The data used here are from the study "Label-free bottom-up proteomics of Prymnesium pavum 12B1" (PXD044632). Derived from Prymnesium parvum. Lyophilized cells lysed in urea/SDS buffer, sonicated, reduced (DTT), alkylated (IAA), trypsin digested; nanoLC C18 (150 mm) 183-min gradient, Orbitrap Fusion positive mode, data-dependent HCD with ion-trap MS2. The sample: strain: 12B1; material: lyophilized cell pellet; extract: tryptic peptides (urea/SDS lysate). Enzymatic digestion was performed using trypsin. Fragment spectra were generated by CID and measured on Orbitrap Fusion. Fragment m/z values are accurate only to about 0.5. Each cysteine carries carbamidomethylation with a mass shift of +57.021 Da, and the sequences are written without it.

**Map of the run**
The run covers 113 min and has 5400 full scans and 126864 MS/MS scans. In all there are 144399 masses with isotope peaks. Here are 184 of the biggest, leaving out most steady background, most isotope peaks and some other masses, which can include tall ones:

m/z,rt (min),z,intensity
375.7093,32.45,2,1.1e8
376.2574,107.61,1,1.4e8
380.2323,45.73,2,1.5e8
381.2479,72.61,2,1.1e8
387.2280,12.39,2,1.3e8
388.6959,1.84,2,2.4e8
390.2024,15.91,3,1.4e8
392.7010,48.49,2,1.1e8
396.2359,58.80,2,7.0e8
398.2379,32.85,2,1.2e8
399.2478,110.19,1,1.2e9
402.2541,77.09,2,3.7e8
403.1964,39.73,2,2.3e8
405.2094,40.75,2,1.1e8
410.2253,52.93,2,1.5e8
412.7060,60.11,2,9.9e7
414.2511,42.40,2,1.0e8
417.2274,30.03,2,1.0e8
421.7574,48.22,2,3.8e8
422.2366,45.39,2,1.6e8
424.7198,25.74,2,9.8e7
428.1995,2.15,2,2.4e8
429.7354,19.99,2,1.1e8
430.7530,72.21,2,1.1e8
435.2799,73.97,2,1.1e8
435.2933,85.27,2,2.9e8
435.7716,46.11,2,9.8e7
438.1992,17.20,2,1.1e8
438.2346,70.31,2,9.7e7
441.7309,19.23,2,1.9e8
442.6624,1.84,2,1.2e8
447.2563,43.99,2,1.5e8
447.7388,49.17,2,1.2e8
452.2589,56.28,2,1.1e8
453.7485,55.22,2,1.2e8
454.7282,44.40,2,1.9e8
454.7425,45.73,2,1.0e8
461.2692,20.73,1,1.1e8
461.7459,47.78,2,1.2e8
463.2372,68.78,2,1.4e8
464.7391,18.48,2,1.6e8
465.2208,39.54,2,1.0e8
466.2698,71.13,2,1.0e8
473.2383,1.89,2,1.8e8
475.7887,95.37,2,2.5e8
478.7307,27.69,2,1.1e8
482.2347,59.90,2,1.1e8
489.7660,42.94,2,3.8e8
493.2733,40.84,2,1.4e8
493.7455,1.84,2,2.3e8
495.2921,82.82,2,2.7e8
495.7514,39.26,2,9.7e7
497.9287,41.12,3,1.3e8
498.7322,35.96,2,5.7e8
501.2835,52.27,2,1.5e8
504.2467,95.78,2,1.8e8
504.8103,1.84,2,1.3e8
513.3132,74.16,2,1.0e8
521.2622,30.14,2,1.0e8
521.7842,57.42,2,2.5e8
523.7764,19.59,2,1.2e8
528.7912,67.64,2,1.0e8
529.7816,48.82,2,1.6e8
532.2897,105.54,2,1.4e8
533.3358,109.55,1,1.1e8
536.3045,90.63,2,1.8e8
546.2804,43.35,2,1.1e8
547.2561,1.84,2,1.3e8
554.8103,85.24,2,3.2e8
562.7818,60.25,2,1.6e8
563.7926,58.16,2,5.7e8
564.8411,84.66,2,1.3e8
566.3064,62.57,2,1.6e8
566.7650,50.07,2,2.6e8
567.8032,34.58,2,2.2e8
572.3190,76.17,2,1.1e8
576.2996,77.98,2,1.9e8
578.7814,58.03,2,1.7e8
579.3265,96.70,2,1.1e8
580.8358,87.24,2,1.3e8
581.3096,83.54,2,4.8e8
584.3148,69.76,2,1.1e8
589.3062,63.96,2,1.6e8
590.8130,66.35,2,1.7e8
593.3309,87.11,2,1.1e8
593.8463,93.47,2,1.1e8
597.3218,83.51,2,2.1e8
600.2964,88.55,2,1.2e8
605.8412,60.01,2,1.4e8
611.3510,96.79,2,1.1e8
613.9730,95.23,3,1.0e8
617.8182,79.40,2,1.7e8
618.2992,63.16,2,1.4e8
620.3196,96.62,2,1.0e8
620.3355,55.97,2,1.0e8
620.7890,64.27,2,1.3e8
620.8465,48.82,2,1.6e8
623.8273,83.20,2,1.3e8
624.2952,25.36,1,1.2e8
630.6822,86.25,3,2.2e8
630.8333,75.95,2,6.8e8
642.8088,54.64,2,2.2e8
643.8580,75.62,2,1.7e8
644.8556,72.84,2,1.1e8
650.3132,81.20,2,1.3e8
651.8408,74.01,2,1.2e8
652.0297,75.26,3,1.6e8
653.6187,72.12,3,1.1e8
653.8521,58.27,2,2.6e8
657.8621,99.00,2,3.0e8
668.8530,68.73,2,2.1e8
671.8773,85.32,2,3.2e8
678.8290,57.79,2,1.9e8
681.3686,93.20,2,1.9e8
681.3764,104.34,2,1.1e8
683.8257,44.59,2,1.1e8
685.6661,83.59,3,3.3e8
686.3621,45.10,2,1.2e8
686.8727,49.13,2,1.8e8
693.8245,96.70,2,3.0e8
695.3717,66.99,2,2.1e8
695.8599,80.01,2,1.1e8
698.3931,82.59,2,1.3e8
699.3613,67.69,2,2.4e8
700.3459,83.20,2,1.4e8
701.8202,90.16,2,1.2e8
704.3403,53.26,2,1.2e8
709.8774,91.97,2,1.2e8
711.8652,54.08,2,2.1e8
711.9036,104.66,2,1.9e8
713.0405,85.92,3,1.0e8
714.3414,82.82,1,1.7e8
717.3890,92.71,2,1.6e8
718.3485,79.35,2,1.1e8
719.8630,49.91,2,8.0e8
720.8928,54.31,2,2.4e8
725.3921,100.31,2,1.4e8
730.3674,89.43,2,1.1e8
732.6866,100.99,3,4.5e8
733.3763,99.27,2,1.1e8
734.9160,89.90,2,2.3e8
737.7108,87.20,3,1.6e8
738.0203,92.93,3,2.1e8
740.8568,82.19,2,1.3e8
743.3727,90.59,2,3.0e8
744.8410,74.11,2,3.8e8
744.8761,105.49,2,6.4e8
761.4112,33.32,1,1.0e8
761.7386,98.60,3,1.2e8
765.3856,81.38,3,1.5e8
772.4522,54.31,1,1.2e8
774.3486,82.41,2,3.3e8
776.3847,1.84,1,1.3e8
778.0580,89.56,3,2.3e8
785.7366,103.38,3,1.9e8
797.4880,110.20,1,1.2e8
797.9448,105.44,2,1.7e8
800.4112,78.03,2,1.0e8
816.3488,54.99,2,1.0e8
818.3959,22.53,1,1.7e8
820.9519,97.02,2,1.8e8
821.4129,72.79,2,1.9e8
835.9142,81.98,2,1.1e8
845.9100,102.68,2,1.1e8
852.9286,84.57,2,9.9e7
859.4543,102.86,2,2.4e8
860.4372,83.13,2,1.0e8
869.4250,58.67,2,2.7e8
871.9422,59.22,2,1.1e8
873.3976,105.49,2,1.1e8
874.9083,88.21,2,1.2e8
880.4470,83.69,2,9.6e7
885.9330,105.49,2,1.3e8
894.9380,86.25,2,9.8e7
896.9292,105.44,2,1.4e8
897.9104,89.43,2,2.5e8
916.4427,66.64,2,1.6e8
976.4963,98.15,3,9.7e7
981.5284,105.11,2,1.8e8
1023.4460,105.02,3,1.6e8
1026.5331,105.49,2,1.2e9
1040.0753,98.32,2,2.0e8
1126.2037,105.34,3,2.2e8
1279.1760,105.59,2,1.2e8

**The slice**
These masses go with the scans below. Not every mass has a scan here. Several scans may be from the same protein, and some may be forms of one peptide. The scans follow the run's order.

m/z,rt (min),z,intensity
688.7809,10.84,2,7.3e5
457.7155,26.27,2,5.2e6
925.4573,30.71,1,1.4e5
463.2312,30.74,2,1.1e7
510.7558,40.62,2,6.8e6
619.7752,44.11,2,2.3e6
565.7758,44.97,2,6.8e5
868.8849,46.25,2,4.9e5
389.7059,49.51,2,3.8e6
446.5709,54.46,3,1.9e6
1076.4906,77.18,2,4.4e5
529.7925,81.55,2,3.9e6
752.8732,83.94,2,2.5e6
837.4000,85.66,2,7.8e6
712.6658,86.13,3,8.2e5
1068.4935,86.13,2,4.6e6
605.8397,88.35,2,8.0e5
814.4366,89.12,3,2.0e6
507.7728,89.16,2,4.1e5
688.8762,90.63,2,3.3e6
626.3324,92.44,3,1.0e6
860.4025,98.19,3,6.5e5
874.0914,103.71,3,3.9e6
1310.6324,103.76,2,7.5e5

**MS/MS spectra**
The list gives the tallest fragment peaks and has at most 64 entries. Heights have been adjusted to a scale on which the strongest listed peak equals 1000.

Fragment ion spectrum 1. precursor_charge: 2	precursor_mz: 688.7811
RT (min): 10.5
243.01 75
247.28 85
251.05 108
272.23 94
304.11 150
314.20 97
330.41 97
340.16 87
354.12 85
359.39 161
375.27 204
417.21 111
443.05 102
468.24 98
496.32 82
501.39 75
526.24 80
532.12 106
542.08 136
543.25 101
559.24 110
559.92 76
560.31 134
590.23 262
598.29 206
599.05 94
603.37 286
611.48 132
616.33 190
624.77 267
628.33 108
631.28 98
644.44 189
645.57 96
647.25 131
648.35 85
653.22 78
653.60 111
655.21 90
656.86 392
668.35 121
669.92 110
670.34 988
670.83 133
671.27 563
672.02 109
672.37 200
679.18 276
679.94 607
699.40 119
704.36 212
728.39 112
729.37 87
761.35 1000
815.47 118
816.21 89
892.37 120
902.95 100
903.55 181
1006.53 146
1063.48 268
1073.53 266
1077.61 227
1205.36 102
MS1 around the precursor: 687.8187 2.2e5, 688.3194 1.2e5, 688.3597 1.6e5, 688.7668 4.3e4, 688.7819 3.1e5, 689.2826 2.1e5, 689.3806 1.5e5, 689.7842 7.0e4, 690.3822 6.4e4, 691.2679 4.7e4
Assignment: AGGQGGGMGGGGNDER
Est. probability: 99%
Source protein: AAA+ ATPase domain-containing protein (AB1Y20_018915, A0AB34JR43)
Assigned peaks:
y2: 304.11
b4: 314.20
b5-NH3: 354.12
b7-NH3: 468.24
y5: 590.23
b8-H2O: 598.29
b8: 616.33
y14²⁺: 624.77
y6: 647.25
y15²⁺: 653.60
p-H2O²⁺: 679.94
y7: 704.36
y8: 761.35
y9: 892.37
y11: 1006.53
y12: 1063.48
b14: 1073.53

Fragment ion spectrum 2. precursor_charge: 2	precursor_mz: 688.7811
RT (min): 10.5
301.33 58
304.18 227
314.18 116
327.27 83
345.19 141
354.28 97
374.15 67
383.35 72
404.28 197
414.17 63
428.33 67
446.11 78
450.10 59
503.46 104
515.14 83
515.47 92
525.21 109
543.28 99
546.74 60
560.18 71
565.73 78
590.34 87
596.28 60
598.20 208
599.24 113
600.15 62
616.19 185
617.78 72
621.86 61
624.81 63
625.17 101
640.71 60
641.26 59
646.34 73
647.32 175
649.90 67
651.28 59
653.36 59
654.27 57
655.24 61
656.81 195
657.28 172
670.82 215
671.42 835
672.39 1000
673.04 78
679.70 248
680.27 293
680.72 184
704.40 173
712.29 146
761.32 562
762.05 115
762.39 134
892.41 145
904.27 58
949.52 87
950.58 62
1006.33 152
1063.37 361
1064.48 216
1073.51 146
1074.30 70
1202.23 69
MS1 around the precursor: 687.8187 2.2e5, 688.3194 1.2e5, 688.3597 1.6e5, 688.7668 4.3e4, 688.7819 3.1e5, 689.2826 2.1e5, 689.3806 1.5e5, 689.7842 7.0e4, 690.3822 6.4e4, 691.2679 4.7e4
Same precursor as scan 1 and at about the same time. Recurring here: scan 1's y6, y7, y8, y9, y11, y12, y14²⁺ and y15²⁺.
Assignment: AGGQGGGMGGGGNDER
Est. probability: 99%
Source protein: AAA+ ATPase domain-containing protein (AB1Y20_018915, A0AB34JR43)
Assigned peaks:
y2: 304.18
b4: 314.18
b5-NH3: 354.28
b6: 428.33
y5: 590.34
y13²⁺: 596.28
b8-H2O: 598.20
b8: 616.19
y14²⁺: 624.81
y6: 647.32
y15²⁺: 653.36
b9-H2O: 655.24
p-H2O²⁺: 679.70
y7: 704.40
b10-H2O: 712.29
y8: 761.32
y9: 892.41
y10: 949.52
y10 isotope: 950.58
y11: 1006.33
y12: 1063.37
y12 isotope: 1064.48
b14: 1073.51

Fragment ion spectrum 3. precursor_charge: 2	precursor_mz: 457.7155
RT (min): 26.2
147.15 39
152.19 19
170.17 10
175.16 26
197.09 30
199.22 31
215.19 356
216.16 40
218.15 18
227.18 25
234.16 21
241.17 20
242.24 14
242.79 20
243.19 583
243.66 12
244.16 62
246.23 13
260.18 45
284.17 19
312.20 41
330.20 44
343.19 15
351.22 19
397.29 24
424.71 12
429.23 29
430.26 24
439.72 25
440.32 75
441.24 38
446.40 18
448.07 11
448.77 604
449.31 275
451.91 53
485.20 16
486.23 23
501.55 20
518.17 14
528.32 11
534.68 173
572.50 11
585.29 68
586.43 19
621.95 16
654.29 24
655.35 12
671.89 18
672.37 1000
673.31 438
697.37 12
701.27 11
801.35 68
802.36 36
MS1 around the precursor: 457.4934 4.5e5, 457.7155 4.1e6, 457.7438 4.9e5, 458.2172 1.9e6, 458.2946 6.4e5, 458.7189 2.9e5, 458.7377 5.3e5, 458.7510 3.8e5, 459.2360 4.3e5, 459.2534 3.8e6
Assignment: LESGMYSK
Est. probability: 99%
Source protein: AAA+ ATPase domain-containing protein (AB1Y20_018915, A0AB34JR43)
Assigned peaks:
y1: 147.15
a2: 215.19
y2: 234.16
b2: 243.19
b3-H2O: 312.20
b3: 330.20
y3: 397.29
p-H2O²⁺: 448.77
y5: 585.29
y5 isotope: 586.43
y6-H2O: 654.29
y6: 672.37
y6 isotope: 673.31
y7: 801.35
y7 isotope: 802.36

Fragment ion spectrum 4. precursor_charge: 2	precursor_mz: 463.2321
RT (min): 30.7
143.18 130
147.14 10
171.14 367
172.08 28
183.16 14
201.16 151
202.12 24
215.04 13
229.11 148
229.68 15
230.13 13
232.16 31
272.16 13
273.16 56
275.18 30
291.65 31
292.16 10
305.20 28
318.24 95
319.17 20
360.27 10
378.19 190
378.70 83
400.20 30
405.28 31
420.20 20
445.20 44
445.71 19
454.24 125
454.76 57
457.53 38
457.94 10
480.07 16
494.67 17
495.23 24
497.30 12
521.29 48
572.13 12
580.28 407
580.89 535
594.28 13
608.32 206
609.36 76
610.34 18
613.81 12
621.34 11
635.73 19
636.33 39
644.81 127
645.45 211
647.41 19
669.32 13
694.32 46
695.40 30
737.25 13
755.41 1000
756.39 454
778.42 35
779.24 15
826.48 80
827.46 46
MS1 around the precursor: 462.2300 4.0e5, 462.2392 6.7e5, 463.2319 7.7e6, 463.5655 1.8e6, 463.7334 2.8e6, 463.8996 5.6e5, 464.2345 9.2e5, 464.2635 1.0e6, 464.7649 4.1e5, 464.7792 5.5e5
Assignment: VAFSTDGTK
Est. probability: 99%
Source protein: AAA+ ATPase domain-containing protein (AB1Y20_018915, A0AB34JR43)
Assigned peaks:
a2: 143.18
b2: 171.14
y3: 305.20
b3: 318.24
y7²⁺: 378.19
b4: 405.28
p-H2O²⁺: 454.24
y5: 521.29
y6: 608.32
y6 isotope: 609.36
y7: 755.41
y7 isotope: 756.39
y8: 826.48
y8 isotope: 827.46

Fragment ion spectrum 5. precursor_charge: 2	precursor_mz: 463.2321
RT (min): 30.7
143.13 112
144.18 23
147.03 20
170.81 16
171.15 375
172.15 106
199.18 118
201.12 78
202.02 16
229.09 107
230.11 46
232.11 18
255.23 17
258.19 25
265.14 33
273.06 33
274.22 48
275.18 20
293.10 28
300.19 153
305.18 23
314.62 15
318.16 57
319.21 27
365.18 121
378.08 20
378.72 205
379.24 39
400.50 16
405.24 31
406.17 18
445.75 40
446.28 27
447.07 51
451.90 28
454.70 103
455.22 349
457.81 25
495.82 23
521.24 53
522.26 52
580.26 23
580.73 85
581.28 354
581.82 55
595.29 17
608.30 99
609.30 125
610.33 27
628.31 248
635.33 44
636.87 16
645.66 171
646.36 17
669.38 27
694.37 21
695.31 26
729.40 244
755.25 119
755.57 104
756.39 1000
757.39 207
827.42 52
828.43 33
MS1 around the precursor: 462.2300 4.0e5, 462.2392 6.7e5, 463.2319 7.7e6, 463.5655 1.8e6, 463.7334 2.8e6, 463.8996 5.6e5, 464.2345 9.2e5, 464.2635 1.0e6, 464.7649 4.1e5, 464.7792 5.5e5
Same precursor as scan 4 and at about the same time. The peaks in common include that scan's b2, b3, b4, y3, y5, y6 and y7.
Assignment: VAFSTDGTK
Est. probability: 99%
Source protein: AAA+ ATPase domain-containing protein (AB1Y20_018915, A0AB34JR43)
Assigned peaks:
a2: 143.13
b2: 171.15
b3-H2O: 300.19
y3: 305.18
b3: 318.16
b4: 405.24
p-NH3²⁺: 455.22
y5: 521.24
y6: 608.30
y7: 755.25

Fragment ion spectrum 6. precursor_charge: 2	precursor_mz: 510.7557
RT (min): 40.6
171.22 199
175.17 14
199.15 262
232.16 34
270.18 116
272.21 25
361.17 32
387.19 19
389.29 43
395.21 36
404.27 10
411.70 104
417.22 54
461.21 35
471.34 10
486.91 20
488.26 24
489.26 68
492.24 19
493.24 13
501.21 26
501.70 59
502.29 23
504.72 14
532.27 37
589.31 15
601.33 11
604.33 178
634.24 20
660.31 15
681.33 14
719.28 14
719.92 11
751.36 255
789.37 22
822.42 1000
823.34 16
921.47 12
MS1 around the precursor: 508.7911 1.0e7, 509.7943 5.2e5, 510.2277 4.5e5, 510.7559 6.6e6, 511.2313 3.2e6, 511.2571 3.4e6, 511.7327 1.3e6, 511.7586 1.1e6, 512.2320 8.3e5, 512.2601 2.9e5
Assignment: VVAFDQEGR
Est. probability: 99%
Source protein: AAA+ ATPase domain-containing protein (AB1Y20_018915, A0AB34JR43)
Assigned peaks:
a2: 171.22
y1: 175.17
b2: 199.15
y2: 232.16
b3: 270.18
y3: 361.17
a4: 389.29
y7²⁺: 411.70
b4: 417.22
y8²⁺: 461.21
y4: 489.26
p-H2O²⁺: 501.70
b5: 532.27
y5: 604.33
b6: 660.31
y6: 751.36
b7: 789.37
y7: 822.42
y7 isotope: 823.34

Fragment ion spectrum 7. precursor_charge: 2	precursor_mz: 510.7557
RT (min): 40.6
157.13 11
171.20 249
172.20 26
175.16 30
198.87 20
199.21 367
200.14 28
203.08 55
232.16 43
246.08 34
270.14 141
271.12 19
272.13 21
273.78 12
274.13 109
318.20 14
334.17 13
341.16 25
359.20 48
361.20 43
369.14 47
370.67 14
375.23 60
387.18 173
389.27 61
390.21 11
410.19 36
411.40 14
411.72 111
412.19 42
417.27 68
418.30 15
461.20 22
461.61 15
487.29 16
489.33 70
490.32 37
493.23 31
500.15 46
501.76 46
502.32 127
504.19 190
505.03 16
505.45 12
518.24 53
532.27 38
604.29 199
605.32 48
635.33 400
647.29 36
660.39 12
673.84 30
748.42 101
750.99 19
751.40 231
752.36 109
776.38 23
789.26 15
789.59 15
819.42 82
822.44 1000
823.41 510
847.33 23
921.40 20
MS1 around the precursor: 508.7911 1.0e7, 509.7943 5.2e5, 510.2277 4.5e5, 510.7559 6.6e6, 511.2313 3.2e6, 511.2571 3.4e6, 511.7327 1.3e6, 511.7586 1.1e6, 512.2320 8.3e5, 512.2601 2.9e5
Same precursor as scan 6 and at about the same time. Recurring here: that scan's y1, y2, y3, y4, y5, y6, y7 and y7²⁺.
Assignment: VVAFDQEGR
Est. probability: 99%
Source protein: AAA+ ATPase domain-containing protein (AB1Y20_018915, A0AB34JR43)
Assigned peaks:
a2: 171.20
y1: 175.16
b2: 199.21
y2: 232.16
b3: 270.14
y3: 361.20
a4: 389.27
y7²⁺: 411.72
b4: 417.27
b4 isotope: 418.30
y4: 489.33
b5: 532.27
y5: 604.29
y5 isotope: 605.32
b6: 660.39
y6: 751.40
y6 isotope: 752.36
y7: 822.44
y7 isotope: 823.41

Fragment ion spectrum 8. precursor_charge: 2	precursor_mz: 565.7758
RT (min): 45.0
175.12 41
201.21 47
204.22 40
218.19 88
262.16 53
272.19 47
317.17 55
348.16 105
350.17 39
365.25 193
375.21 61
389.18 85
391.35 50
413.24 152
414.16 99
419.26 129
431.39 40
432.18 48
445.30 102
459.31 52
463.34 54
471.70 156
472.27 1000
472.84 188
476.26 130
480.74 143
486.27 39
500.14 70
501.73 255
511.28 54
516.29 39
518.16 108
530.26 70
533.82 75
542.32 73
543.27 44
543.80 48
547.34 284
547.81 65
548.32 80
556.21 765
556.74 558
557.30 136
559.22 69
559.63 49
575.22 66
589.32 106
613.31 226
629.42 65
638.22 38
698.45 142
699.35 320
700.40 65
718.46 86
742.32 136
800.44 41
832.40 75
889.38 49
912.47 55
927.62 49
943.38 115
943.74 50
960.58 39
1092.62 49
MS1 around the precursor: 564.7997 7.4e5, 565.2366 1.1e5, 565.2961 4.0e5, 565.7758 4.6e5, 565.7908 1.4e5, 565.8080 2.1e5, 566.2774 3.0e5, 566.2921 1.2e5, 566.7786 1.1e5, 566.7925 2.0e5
Assignment: GALM(+15.99)EGPPGTGK
Est. probability: 99%
Source protein: AAA+ ATPase domain-containing protein (AB1Y20_018915, A0AB34JR43)
Assigned peaks:
y2: 204.22
b4: 389.18
y9²⁺: 445.30
y5: 459.31
b5-H2O: 500.14
y10²⁺: 501.73
b5: 518.16
y6: 556.21
p-H2O²⁺: 556.74
b6: 575.22
y7: 613.31
y8: 742.32
y9: 889.38

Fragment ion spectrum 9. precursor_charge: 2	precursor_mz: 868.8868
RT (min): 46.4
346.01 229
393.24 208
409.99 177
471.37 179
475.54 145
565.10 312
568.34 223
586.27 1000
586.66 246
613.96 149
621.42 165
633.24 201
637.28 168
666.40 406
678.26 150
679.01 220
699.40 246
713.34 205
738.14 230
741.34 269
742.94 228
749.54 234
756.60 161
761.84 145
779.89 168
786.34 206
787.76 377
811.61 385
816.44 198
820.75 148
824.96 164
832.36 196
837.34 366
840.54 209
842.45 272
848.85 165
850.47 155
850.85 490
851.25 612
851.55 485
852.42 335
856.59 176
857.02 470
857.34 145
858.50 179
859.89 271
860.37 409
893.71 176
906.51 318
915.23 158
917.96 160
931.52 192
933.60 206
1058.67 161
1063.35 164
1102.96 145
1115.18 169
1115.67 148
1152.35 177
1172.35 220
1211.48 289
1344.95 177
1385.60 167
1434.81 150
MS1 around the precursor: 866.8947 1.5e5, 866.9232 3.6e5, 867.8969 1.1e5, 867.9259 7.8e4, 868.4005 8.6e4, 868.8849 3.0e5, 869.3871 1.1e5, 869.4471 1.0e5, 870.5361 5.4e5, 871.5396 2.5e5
Assignment: YGGDGDGGSGGASLPSSAPK
Est. probability: 90%
Source protein: Nuclear cap-binding protein subunit 2 (AB1Y20_015760, A0AB34K152)
Assigned peaks:
b4: 393.24
b6: 565.10
y6-H2O: 568.34
y6: 586.27
b8: 679.01
y7: 699.40
a9: 738.14
y8: 786.34
y19²⁺: 787.76
p-H2O²⁺: 859.89
y12: 1058.67
y13: 1115.67
y14: 1172.35

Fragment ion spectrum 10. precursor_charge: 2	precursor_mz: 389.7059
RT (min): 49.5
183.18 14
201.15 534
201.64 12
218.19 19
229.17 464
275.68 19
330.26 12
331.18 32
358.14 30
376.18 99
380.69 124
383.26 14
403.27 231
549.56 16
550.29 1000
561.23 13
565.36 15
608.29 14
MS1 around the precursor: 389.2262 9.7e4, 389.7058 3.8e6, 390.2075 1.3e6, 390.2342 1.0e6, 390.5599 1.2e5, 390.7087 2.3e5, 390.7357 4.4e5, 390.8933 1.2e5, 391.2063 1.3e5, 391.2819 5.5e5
Assignment: DLFGQAK
Est. probability: 98%
Source protein: AAA+ ATPase domain-containing protein (AB1Y20_018915, A0AB34JR43)
Assigned peaks:
a2: 201.15
y2: 218.19
b2: 229.17
b3-H2O: 358.14
b3: 376.18
p-H2O²⁺: 380.69
y4: 403.27
y5: 550.29

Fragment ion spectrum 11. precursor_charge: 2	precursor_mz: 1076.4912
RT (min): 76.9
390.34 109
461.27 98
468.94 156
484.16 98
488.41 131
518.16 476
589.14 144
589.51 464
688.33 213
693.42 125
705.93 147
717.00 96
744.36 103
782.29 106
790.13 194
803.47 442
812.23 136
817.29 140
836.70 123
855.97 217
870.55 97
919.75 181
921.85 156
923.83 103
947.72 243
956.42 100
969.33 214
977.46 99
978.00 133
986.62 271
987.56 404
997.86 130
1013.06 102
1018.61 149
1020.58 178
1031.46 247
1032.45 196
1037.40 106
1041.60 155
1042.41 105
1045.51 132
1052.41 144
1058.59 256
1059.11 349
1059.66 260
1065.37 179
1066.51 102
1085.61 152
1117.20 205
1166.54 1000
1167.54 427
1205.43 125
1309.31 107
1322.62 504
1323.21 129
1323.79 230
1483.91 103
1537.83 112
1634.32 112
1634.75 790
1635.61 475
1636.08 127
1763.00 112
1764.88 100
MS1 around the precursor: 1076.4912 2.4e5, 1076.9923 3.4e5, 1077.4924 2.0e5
Assignment: IQM(+15.99)EPNTGVTFDDVAGADGAK
Est. probability: 99%
Source protein: AAA+ ATPase domain-containing protein (AB1Y20_018915, A0AB34JR43)
Assigned peaks:
y4: 390.34
y5: 461.27
y6 or b4: 518.16
y7: 589.51
y8: 688.33
y9: 803.47
b7-H2O: 812.23
b8-NH3: 870.55
b9-NH3: 969.33
b9: 986.62
y11: 1065.37
y11 isotope: 1066.51
y12: 1166.54
y12 isotope: 1167.54
y14: 1322.62
y16: 1537.83
y17: 1634.75
y17 isotope: 1635.61

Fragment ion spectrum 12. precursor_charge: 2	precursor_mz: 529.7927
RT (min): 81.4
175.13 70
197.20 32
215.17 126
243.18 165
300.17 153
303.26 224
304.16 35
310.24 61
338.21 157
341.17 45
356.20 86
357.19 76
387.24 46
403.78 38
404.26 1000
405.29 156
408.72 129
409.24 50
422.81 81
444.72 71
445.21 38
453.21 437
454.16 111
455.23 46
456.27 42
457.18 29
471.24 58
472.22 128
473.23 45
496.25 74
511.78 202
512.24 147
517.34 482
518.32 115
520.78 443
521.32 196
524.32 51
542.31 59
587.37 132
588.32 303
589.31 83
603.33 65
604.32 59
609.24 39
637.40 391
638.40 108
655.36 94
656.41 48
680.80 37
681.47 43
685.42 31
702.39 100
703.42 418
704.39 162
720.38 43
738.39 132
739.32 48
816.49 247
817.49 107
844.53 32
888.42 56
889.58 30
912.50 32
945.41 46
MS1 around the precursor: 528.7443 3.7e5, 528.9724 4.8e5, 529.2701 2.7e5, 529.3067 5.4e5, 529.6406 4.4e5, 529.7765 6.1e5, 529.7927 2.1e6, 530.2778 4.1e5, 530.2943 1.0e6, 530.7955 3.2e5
Assignment: ELLDALTQR
Est. probability: 99%
Source protein: AAA+ ATPase domain-containing protein (AB1Y20_018915, A0AB34JR43)
Assigned peaks:
y1: 175.13
a2: 215.17
b2: 243.18
y2: 303.26
b3-H2O: 338.21
b3: 356.20
y3-NH3: 387.24
y3: 404.26
y3 isotope: 405.29
y7²⁺: 408.72
b4-H2O: 453.21
b4-H2O isotope: 454.16
b4: 471.24
y4: 517.34
y4 isotope: 518.32
p-H2O²⁺: 520.78
b5-H2O: 524.32
b5: 542.31
y5: 588.32
y5 isotope: 589.31
b6-H2O: 637.40
b6-H2O isotope: 638.40
b6: 655.36
b6 isotope: 656.41
y6-H2O: 685.42
y6: 703.42
y6 isotope: 704.39
b7-H2O: 738.39
b7-H2O isotope: 739.32
y7: 816.49
y7 isotope: 817.49
y8-NH3: 912.50

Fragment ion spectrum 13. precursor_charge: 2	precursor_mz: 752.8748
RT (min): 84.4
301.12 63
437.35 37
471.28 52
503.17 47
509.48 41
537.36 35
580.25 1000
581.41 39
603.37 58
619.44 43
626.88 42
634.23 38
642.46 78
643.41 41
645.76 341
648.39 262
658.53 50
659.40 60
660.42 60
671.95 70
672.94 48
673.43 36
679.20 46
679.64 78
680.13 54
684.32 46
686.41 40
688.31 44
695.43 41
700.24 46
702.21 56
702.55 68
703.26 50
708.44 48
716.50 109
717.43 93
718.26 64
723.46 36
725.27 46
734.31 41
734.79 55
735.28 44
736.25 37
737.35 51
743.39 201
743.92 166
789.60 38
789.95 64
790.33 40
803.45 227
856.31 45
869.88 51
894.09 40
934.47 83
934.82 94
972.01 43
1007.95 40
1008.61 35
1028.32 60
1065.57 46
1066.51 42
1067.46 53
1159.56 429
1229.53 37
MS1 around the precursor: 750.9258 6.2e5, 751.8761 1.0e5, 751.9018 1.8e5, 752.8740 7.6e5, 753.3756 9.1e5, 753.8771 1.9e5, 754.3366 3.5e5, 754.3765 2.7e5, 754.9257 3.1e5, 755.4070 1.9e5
Assignment: TLMPQMSPTELTR
Est. probability: 99%
Source protein: Uncharacterized protein (AB1Y20_007314, A0AB34IUG3)
Assigned peaks:
y10²⁺: 580.25
y5: 619.44
y11²⁺: 645.76
b6-H2O: 684.32
y6: 716.50
p-H2O²⁺: 743.92
y7: 803.45
y8: 934.82
y10: 1159.56
b11: 1229.53

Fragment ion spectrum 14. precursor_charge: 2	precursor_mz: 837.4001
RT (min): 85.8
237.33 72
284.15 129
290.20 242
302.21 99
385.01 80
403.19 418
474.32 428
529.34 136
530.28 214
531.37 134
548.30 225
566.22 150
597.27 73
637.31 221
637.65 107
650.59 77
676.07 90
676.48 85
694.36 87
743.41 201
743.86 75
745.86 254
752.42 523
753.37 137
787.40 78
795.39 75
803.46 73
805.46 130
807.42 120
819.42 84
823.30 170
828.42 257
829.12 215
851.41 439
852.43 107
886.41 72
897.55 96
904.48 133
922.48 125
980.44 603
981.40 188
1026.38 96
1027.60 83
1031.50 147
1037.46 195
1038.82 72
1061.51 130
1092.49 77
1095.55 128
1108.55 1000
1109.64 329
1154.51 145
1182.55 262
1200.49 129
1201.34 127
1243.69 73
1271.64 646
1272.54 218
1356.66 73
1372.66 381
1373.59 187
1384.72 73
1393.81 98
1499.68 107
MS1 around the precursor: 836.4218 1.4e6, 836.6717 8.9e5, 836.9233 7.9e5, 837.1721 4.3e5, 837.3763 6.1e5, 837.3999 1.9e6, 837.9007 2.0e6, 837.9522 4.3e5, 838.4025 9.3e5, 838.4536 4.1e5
Assignment: TSITYQEVDYAIDR
Est. probability: 99%
Source protein: AAA+ ATPase domain-containing protein (AB1Y20_018915, A0AB34JR43)
Assigned peaks:
b3-H2O: 284.15
y2: 290.20
b3: 302.21
y3 or b4: 403.19
y4: 474.32
b5-H2O: 548.30
b5: 566.22
y5: 637.31
b6: 694.36
y12²⁺: 743.41
y6: 752.42
y6 isotope: 753.37
a7: 795.39
b7: 823.30
p-H2O²⁺: 828.42
y7: 851.41
y7 isotope: 852.43
b8-H2O: 904.48
b8: 922.48
y8: 980.44
y8 isotope: 981.40
b9: 1037.46
y9: 1108.55
y9 isotope: 1109.64
b10-H2O: 1182.55
b10: 1200.49
a11: 1243.69
y10: 1271.64
y10 isotope: 1272.54
a12: 1356.66
y11: 1372.66
y11 isotope: 1373.59
b12: 1384.72
b13: 1499.68

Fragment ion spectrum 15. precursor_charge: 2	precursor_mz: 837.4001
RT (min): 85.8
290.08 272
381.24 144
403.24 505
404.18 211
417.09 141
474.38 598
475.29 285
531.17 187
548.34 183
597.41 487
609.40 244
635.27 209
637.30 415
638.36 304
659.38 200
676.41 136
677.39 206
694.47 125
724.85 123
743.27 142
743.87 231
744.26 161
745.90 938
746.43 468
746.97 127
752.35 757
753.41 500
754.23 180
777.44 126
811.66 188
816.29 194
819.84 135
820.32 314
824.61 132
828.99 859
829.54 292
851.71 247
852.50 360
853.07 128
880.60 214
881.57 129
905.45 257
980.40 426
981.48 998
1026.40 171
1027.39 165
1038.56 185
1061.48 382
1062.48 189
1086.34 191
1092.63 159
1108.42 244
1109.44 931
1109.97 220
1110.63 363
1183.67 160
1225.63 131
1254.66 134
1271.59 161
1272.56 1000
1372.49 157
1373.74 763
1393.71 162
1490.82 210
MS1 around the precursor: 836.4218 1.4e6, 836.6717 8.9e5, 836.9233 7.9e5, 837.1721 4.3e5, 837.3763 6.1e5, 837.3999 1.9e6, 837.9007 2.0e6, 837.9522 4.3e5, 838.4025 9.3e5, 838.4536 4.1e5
Same precursor as scan 14 and at about the same time. Recurring here: that scan's y2, y4, y5, y6, y8, y9, y11 and y12²⁺.
Assignment: TSITYQEVDYAIDR
Est. probability: 99%
Source protein: AAA+ ATPase domain-containing protein (AB1Y20_018915, A0AB34JR43)
Assigned peaks:
y2: 290.08
y3 or b4: 403.24
y4: 474.38
b5-H2O: 548.34
y5: 637.30
b6-H2O: 676.41
b6-NH3: 677.39
b6: 694.47
y12²⁺: 743.27
y6: 752.35
b8-NH3: 905.45
y8: 980.40
y9: 1108.42
y10-NH3 or b11-NH3: 1254.66
y10 or b11: 1271.59
y11: 1372.49

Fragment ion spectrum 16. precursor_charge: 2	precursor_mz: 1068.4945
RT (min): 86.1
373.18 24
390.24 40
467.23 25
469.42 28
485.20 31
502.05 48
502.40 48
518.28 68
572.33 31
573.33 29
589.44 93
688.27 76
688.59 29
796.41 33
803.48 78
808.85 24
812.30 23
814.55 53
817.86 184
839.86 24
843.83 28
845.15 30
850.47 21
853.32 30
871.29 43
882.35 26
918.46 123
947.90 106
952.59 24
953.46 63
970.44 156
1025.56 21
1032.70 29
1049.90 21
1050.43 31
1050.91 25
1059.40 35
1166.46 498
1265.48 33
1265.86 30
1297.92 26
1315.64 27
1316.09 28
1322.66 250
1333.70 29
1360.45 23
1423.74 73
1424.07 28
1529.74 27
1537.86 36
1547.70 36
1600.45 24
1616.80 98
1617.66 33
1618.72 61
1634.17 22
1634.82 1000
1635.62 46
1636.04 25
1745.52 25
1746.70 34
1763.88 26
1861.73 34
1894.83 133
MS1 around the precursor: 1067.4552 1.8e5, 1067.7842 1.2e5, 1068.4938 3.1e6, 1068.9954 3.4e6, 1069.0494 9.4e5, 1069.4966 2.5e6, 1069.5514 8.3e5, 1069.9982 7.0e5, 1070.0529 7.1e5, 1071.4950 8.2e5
Against scan 11, this peptide measures about 15.99 Da lighter. Shared peaks include that scan's y4, y7, y8, y9, y12, y14, y16 and y17. Shifted by that mass: that scan's b9 to 970.44.
Assignment: IQMEPNTGVTFDDVAGADGAK
Est. probability: 99%
Source protein: AAA+ ATPase domain-containing protein (AB1Y20_018915, A0AB34JR43)
Assigned peaks:
y4: 390.24
b4-NH3: 485.20
b4: 502.40
y6: 518.28
y7-NH3: 572.33
y7: 589.44
y8: 688.27
b7-H2O: 796.41
y9: 803.48
b7: 814.55
y17²⁺: 817.86
b8-H2O: 853.32
b8: 871.29
y10: 918.46
y19²⁺: 947.90
b9-H2O: 952.59
b9-NH3: 953.46
b9: 970.44
y12: 1166.46
b12-H2O: 1315.64
y14: 1322.66
b12: 1333.70
y15: 1423.74
b14-H2O: 1529.74
y16: 1537.86
b14: 1547.70
y17-H2O: 1616.80
y17-H2O isotope: 1617.66
b15: 1618.72
y17: 1634.82
y17 isotope: 1635.62
y18: 1763.88
b18: 1861.73
y19: 1894.83

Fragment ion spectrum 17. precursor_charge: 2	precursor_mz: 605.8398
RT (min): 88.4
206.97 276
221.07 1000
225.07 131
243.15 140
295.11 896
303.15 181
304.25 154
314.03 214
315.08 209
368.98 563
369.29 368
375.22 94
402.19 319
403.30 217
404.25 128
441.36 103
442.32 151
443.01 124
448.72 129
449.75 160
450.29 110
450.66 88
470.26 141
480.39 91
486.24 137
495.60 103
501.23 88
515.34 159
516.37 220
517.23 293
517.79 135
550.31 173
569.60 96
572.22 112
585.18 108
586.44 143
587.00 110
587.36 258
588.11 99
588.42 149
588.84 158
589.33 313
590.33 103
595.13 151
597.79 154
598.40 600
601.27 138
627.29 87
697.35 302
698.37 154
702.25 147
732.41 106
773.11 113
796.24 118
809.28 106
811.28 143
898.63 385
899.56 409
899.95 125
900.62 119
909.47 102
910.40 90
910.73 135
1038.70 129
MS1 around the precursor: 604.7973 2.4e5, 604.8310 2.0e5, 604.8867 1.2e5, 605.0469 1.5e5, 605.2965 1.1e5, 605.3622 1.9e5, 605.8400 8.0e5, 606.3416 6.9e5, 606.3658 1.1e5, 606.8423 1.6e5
Assignment: unidentified

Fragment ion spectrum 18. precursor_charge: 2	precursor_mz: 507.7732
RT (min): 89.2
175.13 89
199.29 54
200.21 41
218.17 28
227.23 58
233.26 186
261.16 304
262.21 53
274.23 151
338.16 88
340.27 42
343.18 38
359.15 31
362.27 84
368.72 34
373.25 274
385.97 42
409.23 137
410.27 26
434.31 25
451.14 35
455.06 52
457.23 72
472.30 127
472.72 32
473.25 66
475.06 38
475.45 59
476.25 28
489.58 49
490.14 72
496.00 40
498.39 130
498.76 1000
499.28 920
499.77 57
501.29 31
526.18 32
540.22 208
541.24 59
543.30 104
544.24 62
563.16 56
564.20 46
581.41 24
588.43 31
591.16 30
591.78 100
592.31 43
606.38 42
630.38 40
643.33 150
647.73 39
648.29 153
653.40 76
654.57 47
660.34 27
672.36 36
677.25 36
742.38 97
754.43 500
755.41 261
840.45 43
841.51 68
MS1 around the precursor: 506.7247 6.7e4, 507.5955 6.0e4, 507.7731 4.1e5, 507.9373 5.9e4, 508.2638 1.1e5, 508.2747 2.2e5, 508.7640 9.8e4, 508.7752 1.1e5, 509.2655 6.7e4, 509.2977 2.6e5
Assignment: LFTIMAYR
Est. probability: 99%
Source protein: 50S ribosomal protein L17 (AB1Y20_016756, A0AB34IC79)
Assigned peaks:
y1: 175.13
a2: 233.26
b2: 261.16
y2: 338.16
b3: 362.27
y3: 409.23
y3 isotope: 410.27
b4-H2O: 457.23
b4: 475.45
p-H2O²⁺: 498.76
y4: 540.22
y4 isotope: 541.24
b5-H2O: 588.43
b5: 606.38
y5: 653.40
y6: 754.43
y6 isotope: 755.41
b7: 840.45

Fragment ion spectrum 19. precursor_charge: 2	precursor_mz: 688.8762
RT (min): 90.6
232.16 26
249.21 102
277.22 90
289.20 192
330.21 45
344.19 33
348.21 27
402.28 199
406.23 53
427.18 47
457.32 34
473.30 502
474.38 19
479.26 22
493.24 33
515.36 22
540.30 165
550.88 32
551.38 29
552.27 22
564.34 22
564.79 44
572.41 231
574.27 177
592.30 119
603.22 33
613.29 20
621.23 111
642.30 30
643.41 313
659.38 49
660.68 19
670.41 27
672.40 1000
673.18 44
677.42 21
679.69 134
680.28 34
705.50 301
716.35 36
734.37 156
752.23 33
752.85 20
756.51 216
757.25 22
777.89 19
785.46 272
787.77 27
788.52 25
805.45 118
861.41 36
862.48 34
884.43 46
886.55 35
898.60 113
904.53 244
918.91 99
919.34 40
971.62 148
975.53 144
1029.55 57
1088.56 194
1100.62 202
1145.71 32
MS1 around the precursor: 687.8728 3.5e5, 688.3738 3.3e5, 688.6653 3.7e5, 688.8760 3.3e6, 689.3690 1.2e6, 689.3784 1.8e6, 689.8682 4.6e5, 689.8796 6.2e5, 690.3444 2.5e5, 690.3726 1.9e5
Assignment: YLESQLAVALGGR
Est. probability: 99%
Source protein: AAA+ ATPase domain-containing protein (AB1Y20_018915, A0AB34JR43)
Assigned peaks:
y2: 232.16
a2: 249.21
b2: 277.22
y3: 289.20
y4: 402.28
b3: 406.23
y5: 473.30
y5 isotope: 474.38
b4: 493.24
y11²⁺: 550.88
y6: 572.41
b5-H2O: 603.22
b5: 621.23
y7: 643.41
p-H2O²⁺: 679.69
b6-H2O: 716.35
b6: 734.37
y8: 756.51
b7-NH3: 788.52
b7: 805.45
b8-H2O: 886.55
b8: 904.53
y10: 971.62
b9: 975.53
b10: 1088.56
y11: 1100.62
b11: 1145.71

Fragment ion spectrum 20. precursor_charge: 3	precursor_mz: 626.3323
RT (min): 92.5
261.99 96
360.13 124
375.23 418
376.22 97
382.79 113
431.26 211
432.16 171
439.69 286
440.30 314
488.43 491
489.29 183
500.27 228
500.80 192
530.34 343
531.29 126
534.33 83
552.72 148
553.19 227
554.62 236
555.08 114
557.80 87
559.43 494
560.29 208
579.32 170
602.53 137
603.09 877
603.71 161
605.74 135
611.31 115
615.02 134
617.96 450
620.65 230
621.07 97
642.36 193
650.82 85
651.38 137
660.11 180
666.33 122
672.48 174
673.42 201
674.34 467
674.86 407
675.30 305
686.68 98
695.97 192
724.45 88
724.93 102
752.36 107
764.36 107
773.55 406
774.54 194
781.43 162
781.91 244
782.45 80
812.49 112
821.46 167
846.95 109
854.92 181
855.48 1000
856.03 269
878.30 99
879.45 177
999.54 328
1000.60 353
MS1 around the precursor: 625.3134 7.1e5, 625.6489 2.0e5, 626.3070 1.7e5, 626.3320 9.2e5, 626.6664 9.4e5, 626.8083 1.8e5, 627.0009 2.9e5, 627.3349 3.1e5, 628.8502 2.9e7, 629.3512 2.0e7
Assignment: APFDVPHNPETLALISR
Est. probability: 99%
Source protein: Uncharacterized protein (AB1Y20_007314, A0AB34IUG3)
Assigned peaks:
y3: 375.23
y3 isotope: 376.22
b7²⁺: 382.79
b4: 431.26
b8²⁺: 439.69
y4 or b9²⁺: 488.43
y9²⁺: 500.27
b5: 530.34
b5 isotope: 531.29
b10²⁺: 552.72
y5: 559.43
y5 isotope: 560.29
y16³⁺ or b11²⁺: 603.09
p-H2O³⁺: 620.65
b12²⁺: 660.11
y6: 672.48
y12²⁺: 674.34
b7: 764.36
y7: 773.55
y7 isotope: 774.54
y14²⁺: 781.43
y15²⁺: 854.92
y9: 999.54

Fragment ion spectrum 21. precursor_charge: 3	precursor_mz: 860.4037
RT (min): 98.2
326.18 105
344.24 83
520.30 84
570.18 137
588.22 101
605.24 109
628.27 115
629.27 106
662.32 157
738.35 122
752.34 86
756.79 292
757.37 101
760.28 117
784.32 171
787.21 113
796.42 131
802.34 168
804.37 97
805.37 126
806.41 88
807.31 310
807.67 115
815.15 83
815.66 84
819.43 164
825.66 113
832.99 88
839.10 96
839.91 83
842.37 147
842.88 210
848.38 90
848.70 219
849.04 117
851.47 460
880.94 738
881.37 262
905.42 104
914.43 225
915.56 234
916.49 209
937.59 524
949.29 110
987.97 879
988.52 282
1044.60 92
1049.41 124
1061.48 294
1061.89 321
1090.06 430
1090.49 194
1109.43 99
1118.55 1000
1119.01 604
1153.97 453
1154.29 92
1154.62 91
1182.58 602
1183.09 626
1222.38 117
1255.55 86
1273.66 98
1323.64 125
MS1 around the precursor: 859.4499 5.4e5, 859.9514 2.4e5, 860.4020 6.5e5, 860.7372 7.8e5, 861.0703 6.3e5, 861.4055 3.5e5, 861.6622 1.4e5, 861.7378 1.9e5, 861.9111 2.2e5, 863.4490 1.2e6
Assignment: TNGAGGFTLFTPSEERLESGMYSK
Est. probability: 90%
Source protein: AAA+ ATPase domain-containing protein (AB1Y20_018915, A0AB34JR43)
Assigned peaks:
b4-H2O: 326.18
b4: 344.24
b7-NH3: 588.22
b7: 605.24
y13²⁺: 756.79
y7-NH3: 784.32
b9-NH3: 802.34
y14²⁺: 807.31
b9: 819.43
y15²⁺: 880.94
y8: 914.43
y16²⁺: 937.59
y17²⁺: 987.97
b11-H2O: 1049.41
y18²⁺: 1061.89
y19²⁺: 1090.06
y20²⁺: 1118.55
y21²⁺: 1153.97
y22²⁺: 1182.58

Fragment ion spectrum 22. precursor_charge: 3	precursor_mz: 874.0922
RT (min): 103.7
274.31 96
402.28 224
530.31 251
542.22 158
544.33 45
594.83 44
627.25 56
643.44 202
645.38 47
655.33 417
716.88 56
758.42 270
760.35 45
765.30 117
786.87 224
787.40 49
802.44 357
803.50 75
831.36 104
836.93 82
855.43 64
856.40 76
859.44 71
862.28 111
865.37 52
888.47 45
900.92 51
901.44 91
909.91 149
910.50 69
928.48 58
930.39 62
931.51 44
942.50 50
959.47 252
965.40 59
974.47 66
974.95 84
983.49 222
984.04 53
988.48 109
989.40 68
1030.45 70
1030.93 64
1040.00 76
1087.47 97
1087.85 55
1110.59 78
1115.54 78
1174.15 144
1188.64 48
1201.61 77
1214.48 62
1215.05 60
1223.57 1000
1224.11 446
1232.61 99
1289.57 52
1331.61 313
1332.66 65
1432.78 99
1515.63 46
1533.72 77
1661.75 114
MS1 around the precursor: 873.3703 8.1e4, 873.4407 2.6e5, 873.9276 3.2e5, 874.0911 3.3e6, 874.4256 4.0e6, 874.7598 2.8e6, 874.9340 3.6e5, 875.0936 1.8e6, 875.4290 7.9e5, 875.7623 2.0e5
Assignment: VAEELIFGEDEVTTGASNDLQQVR
Est. probability: 99%
Source protein: AAA+ ATPase domain-containing protein (AB1Y20_018915, A0AB34JR43)
Assigned peaks:
y2: 274.31
y3: 402.28
y4: 530.31
b5: 542.22
y10²⁺: 544.33
y11²⁺: 594.83
y5: 643.44
y12²⁺: 645.38
b6: 655.33
b13²⁺: 716.88
y6: 758.42
b15-H2O²⁺: 786.87
b7: 802.44
b7 isotope: 803.50
b16²⁺: 831.36
y7-NH3: 855.43
b8: 859.44
y17-H2O²⁺: 900.92
y17²⁺: 909.91
y8-NH3: 942.50
y8: 959.47
y18-H2O²⁺: 974.47
y18²⁺: 983.49
b9: 988.48
y9: 1030.45
y19²⁺: 1040.00
y10: 1087.47
b22²⁺: 1174.15
y11: 1188.64
b23²⁺: 1223.57
b11: 1232.61
y12: 1289.57
b12: 1331.61
b12 isotope: 1332.66
b13: 1432.78
b14-H2O: 1515.63
b14: 1533.72
b16: 1661.75

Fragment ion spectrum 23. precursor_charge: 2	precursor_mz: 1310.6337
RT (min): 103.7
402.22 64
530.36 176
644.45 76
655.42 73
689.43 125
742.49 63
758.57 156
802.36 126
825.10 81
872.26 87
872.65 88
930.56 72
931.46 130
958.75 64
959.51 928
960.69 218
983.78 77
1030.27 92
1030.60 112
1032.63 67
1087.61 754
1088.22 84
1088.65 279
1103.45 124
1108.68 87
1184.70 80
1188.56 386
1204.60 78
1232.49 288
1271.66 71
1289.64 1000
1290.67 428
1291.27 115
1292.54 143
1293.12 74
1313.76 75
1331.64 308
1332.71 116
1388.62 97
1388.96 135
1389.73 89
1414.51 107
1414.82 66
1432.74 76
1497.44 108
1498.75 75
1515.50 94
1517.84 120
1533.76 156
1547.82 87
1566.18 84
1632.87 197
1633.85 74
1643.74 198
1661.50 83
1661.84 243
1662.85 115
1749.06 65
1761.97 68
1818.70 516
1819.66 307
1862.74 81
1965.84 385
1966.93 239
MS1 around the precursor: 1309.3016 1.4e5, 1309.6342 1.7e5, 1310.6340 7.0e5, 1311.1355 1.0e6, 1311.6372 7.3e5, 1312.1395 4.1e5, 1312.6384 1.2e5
Same neutral mass as scan 22, in a different charge state and at about the same time. The peaks in common include scan 22's y4, y6, y8, y9, y10, y11, y12 and y18²⁺.
Assignment: VAEELIFGEDEVTTGASNDLQQVR
Est. probability: 99%
Source protein: AAA+ ATPase domain-containing protein (AB1Y20_018915, A0AB34JR43)
Assigned peaks:
y3: 402.22
y4: 530.36
b6: 655.42
y6: 758.57
b7: 802.36
y7: 872.26
y8: 959.51
y8 isotope: 960.69
y18²⁺: 983.78
y9: 1030.60
y10: 1087.61
b10: 1103.45
y11: 1188.56
a11: 1204.60
b11: 1232.49
y12-H2O: 1271.66
y12: 1289.64
y12 isotope: 1290.67
b12-H2O: 1313.76
b12: 1331.64
b12 isotope: 1332.71
y13: 1388.96
b13-H2O: 1414.51
b13: 1432.74
y14: 1517.84
b14: 1533.76
y15: 1632.87
b16-H2O: 1643.74
b16: 1661.84
b16 isotope: 1662.85
b17: 1749.06
y16: 1761.97
y17: 1818.70
y17 isotope: 1819.66
b18: 1862.74
y18: 1965.84
y18 isotope: 1966.93

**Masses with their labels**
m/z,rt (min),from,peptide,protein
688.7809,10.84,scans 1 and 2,AGGQGGGMGGGGNDER,AAA+ ATPase domain-containing protein (A0AB34JR43)
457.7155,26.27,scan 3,LESGMYSK,AAA+ ATPase domain-containing protein (A0AB34JR43)
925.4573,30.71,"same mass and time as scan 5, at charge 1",VAFSTDGTK,AAA+ ATPase domain-containing protein (A0AB34JR43)
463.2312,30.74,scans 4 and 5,VAFSTDGTK,AAA+ ATPase domain-containing protein (A0AB34JR43)
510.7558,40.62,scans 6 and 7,VVAFDQEGR,AAA+ ATPase domain-containing protein (A0AB34JR43)
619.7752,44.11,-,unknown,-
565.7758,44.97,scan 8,GALM(+15.99)EGPPGTGK,AAA+ ATPase domain-containing protein (A0AB34JR43)
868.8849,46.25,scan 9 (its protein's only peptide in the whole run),YGGDGDGGSGGASLPSSAPK,Nuclear cap-binding protein subunit 2 (A0AB34K152) (rests on one peptide)
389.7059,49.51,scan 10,DLFGQAK,AAA+ ATPase domain-containing protein (A0AB34JR43)
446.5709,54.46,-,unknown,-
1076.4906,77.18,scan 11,IQM(+15.99)EPNTGVTFDDVAGADGAK,AAA+ ATPase domain-containing protein (A0AB34JR43)
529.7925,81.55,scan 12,ELLDALTQR,AAA+ ATPase domain-containing protein (A0AB34JR43)
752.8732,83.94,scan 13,TLMPQMSPTELTR,Uncharacterized protein (A0AB34IUG3)
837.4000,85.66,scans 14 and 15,TSITYQEVDYAIDR,AAA+ ATPase domain-containing protein (A0AB34JR43)
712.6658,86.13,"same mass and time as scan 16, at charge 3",IQMEPNTGVTFDDVAGADGAK,AAA+ ATPase domain-containing protein (A0AB34JR43)
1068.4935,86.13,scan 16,IQMEPNTGVTFDDVAGADGAK,AAA+ ATPase domain-containing protein (A0AB34JR43)
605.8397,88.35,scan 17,unknown,-
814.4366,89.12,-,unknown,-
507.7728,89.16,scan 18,LFTIMAYR,50S ribosomal protein L17 (A0AB34IC79)
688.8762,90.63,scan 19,YLESQLAVALGGR,AAA+ ATPase domain-containing protein (A0AB34JR43)
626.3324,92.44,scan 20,APFDVPHNPETLALISR,Uncharacterized protein (A0AB34IUG3)
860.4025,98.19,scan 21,TNGAGGFTLFTPSEERLESGMYSK,AAA+ ATPase domain-containing protein (A0AB34JR43)
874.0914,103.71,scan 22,VAEELIFGEDEVTTGASNDLQQVR,AAA+ ATPase domain-containing protein (A0AB34JR43)
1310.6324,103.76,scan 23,VAEELIFGEDEVTTGASNDLQQVR,AAA+ ATPase domain-containing protein (A0AB34JR43)

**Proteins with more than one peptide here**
- Scans 1, 2, 3, 4, 5, 6, 7, 8, 10, 11, 12, 14, 15, 16, 19, 21, 22 and 23: 12 peptides of AAA+ ATPase domain-containing protein (AB1Y20_018915, A0AB34JR43). These scans cover residues 83-100, 189-209, 235-246, 283-289, 309-324, 431-444, 493-516, 518-554 and 624-632 of its 659 residues.
- Scans 13 and 20: 2 peptides of Uncharacterized protein (AB1Y20_007314, A0AB34IUG3). These scans cover residues 112-124 and 326-342 of its 501 residues.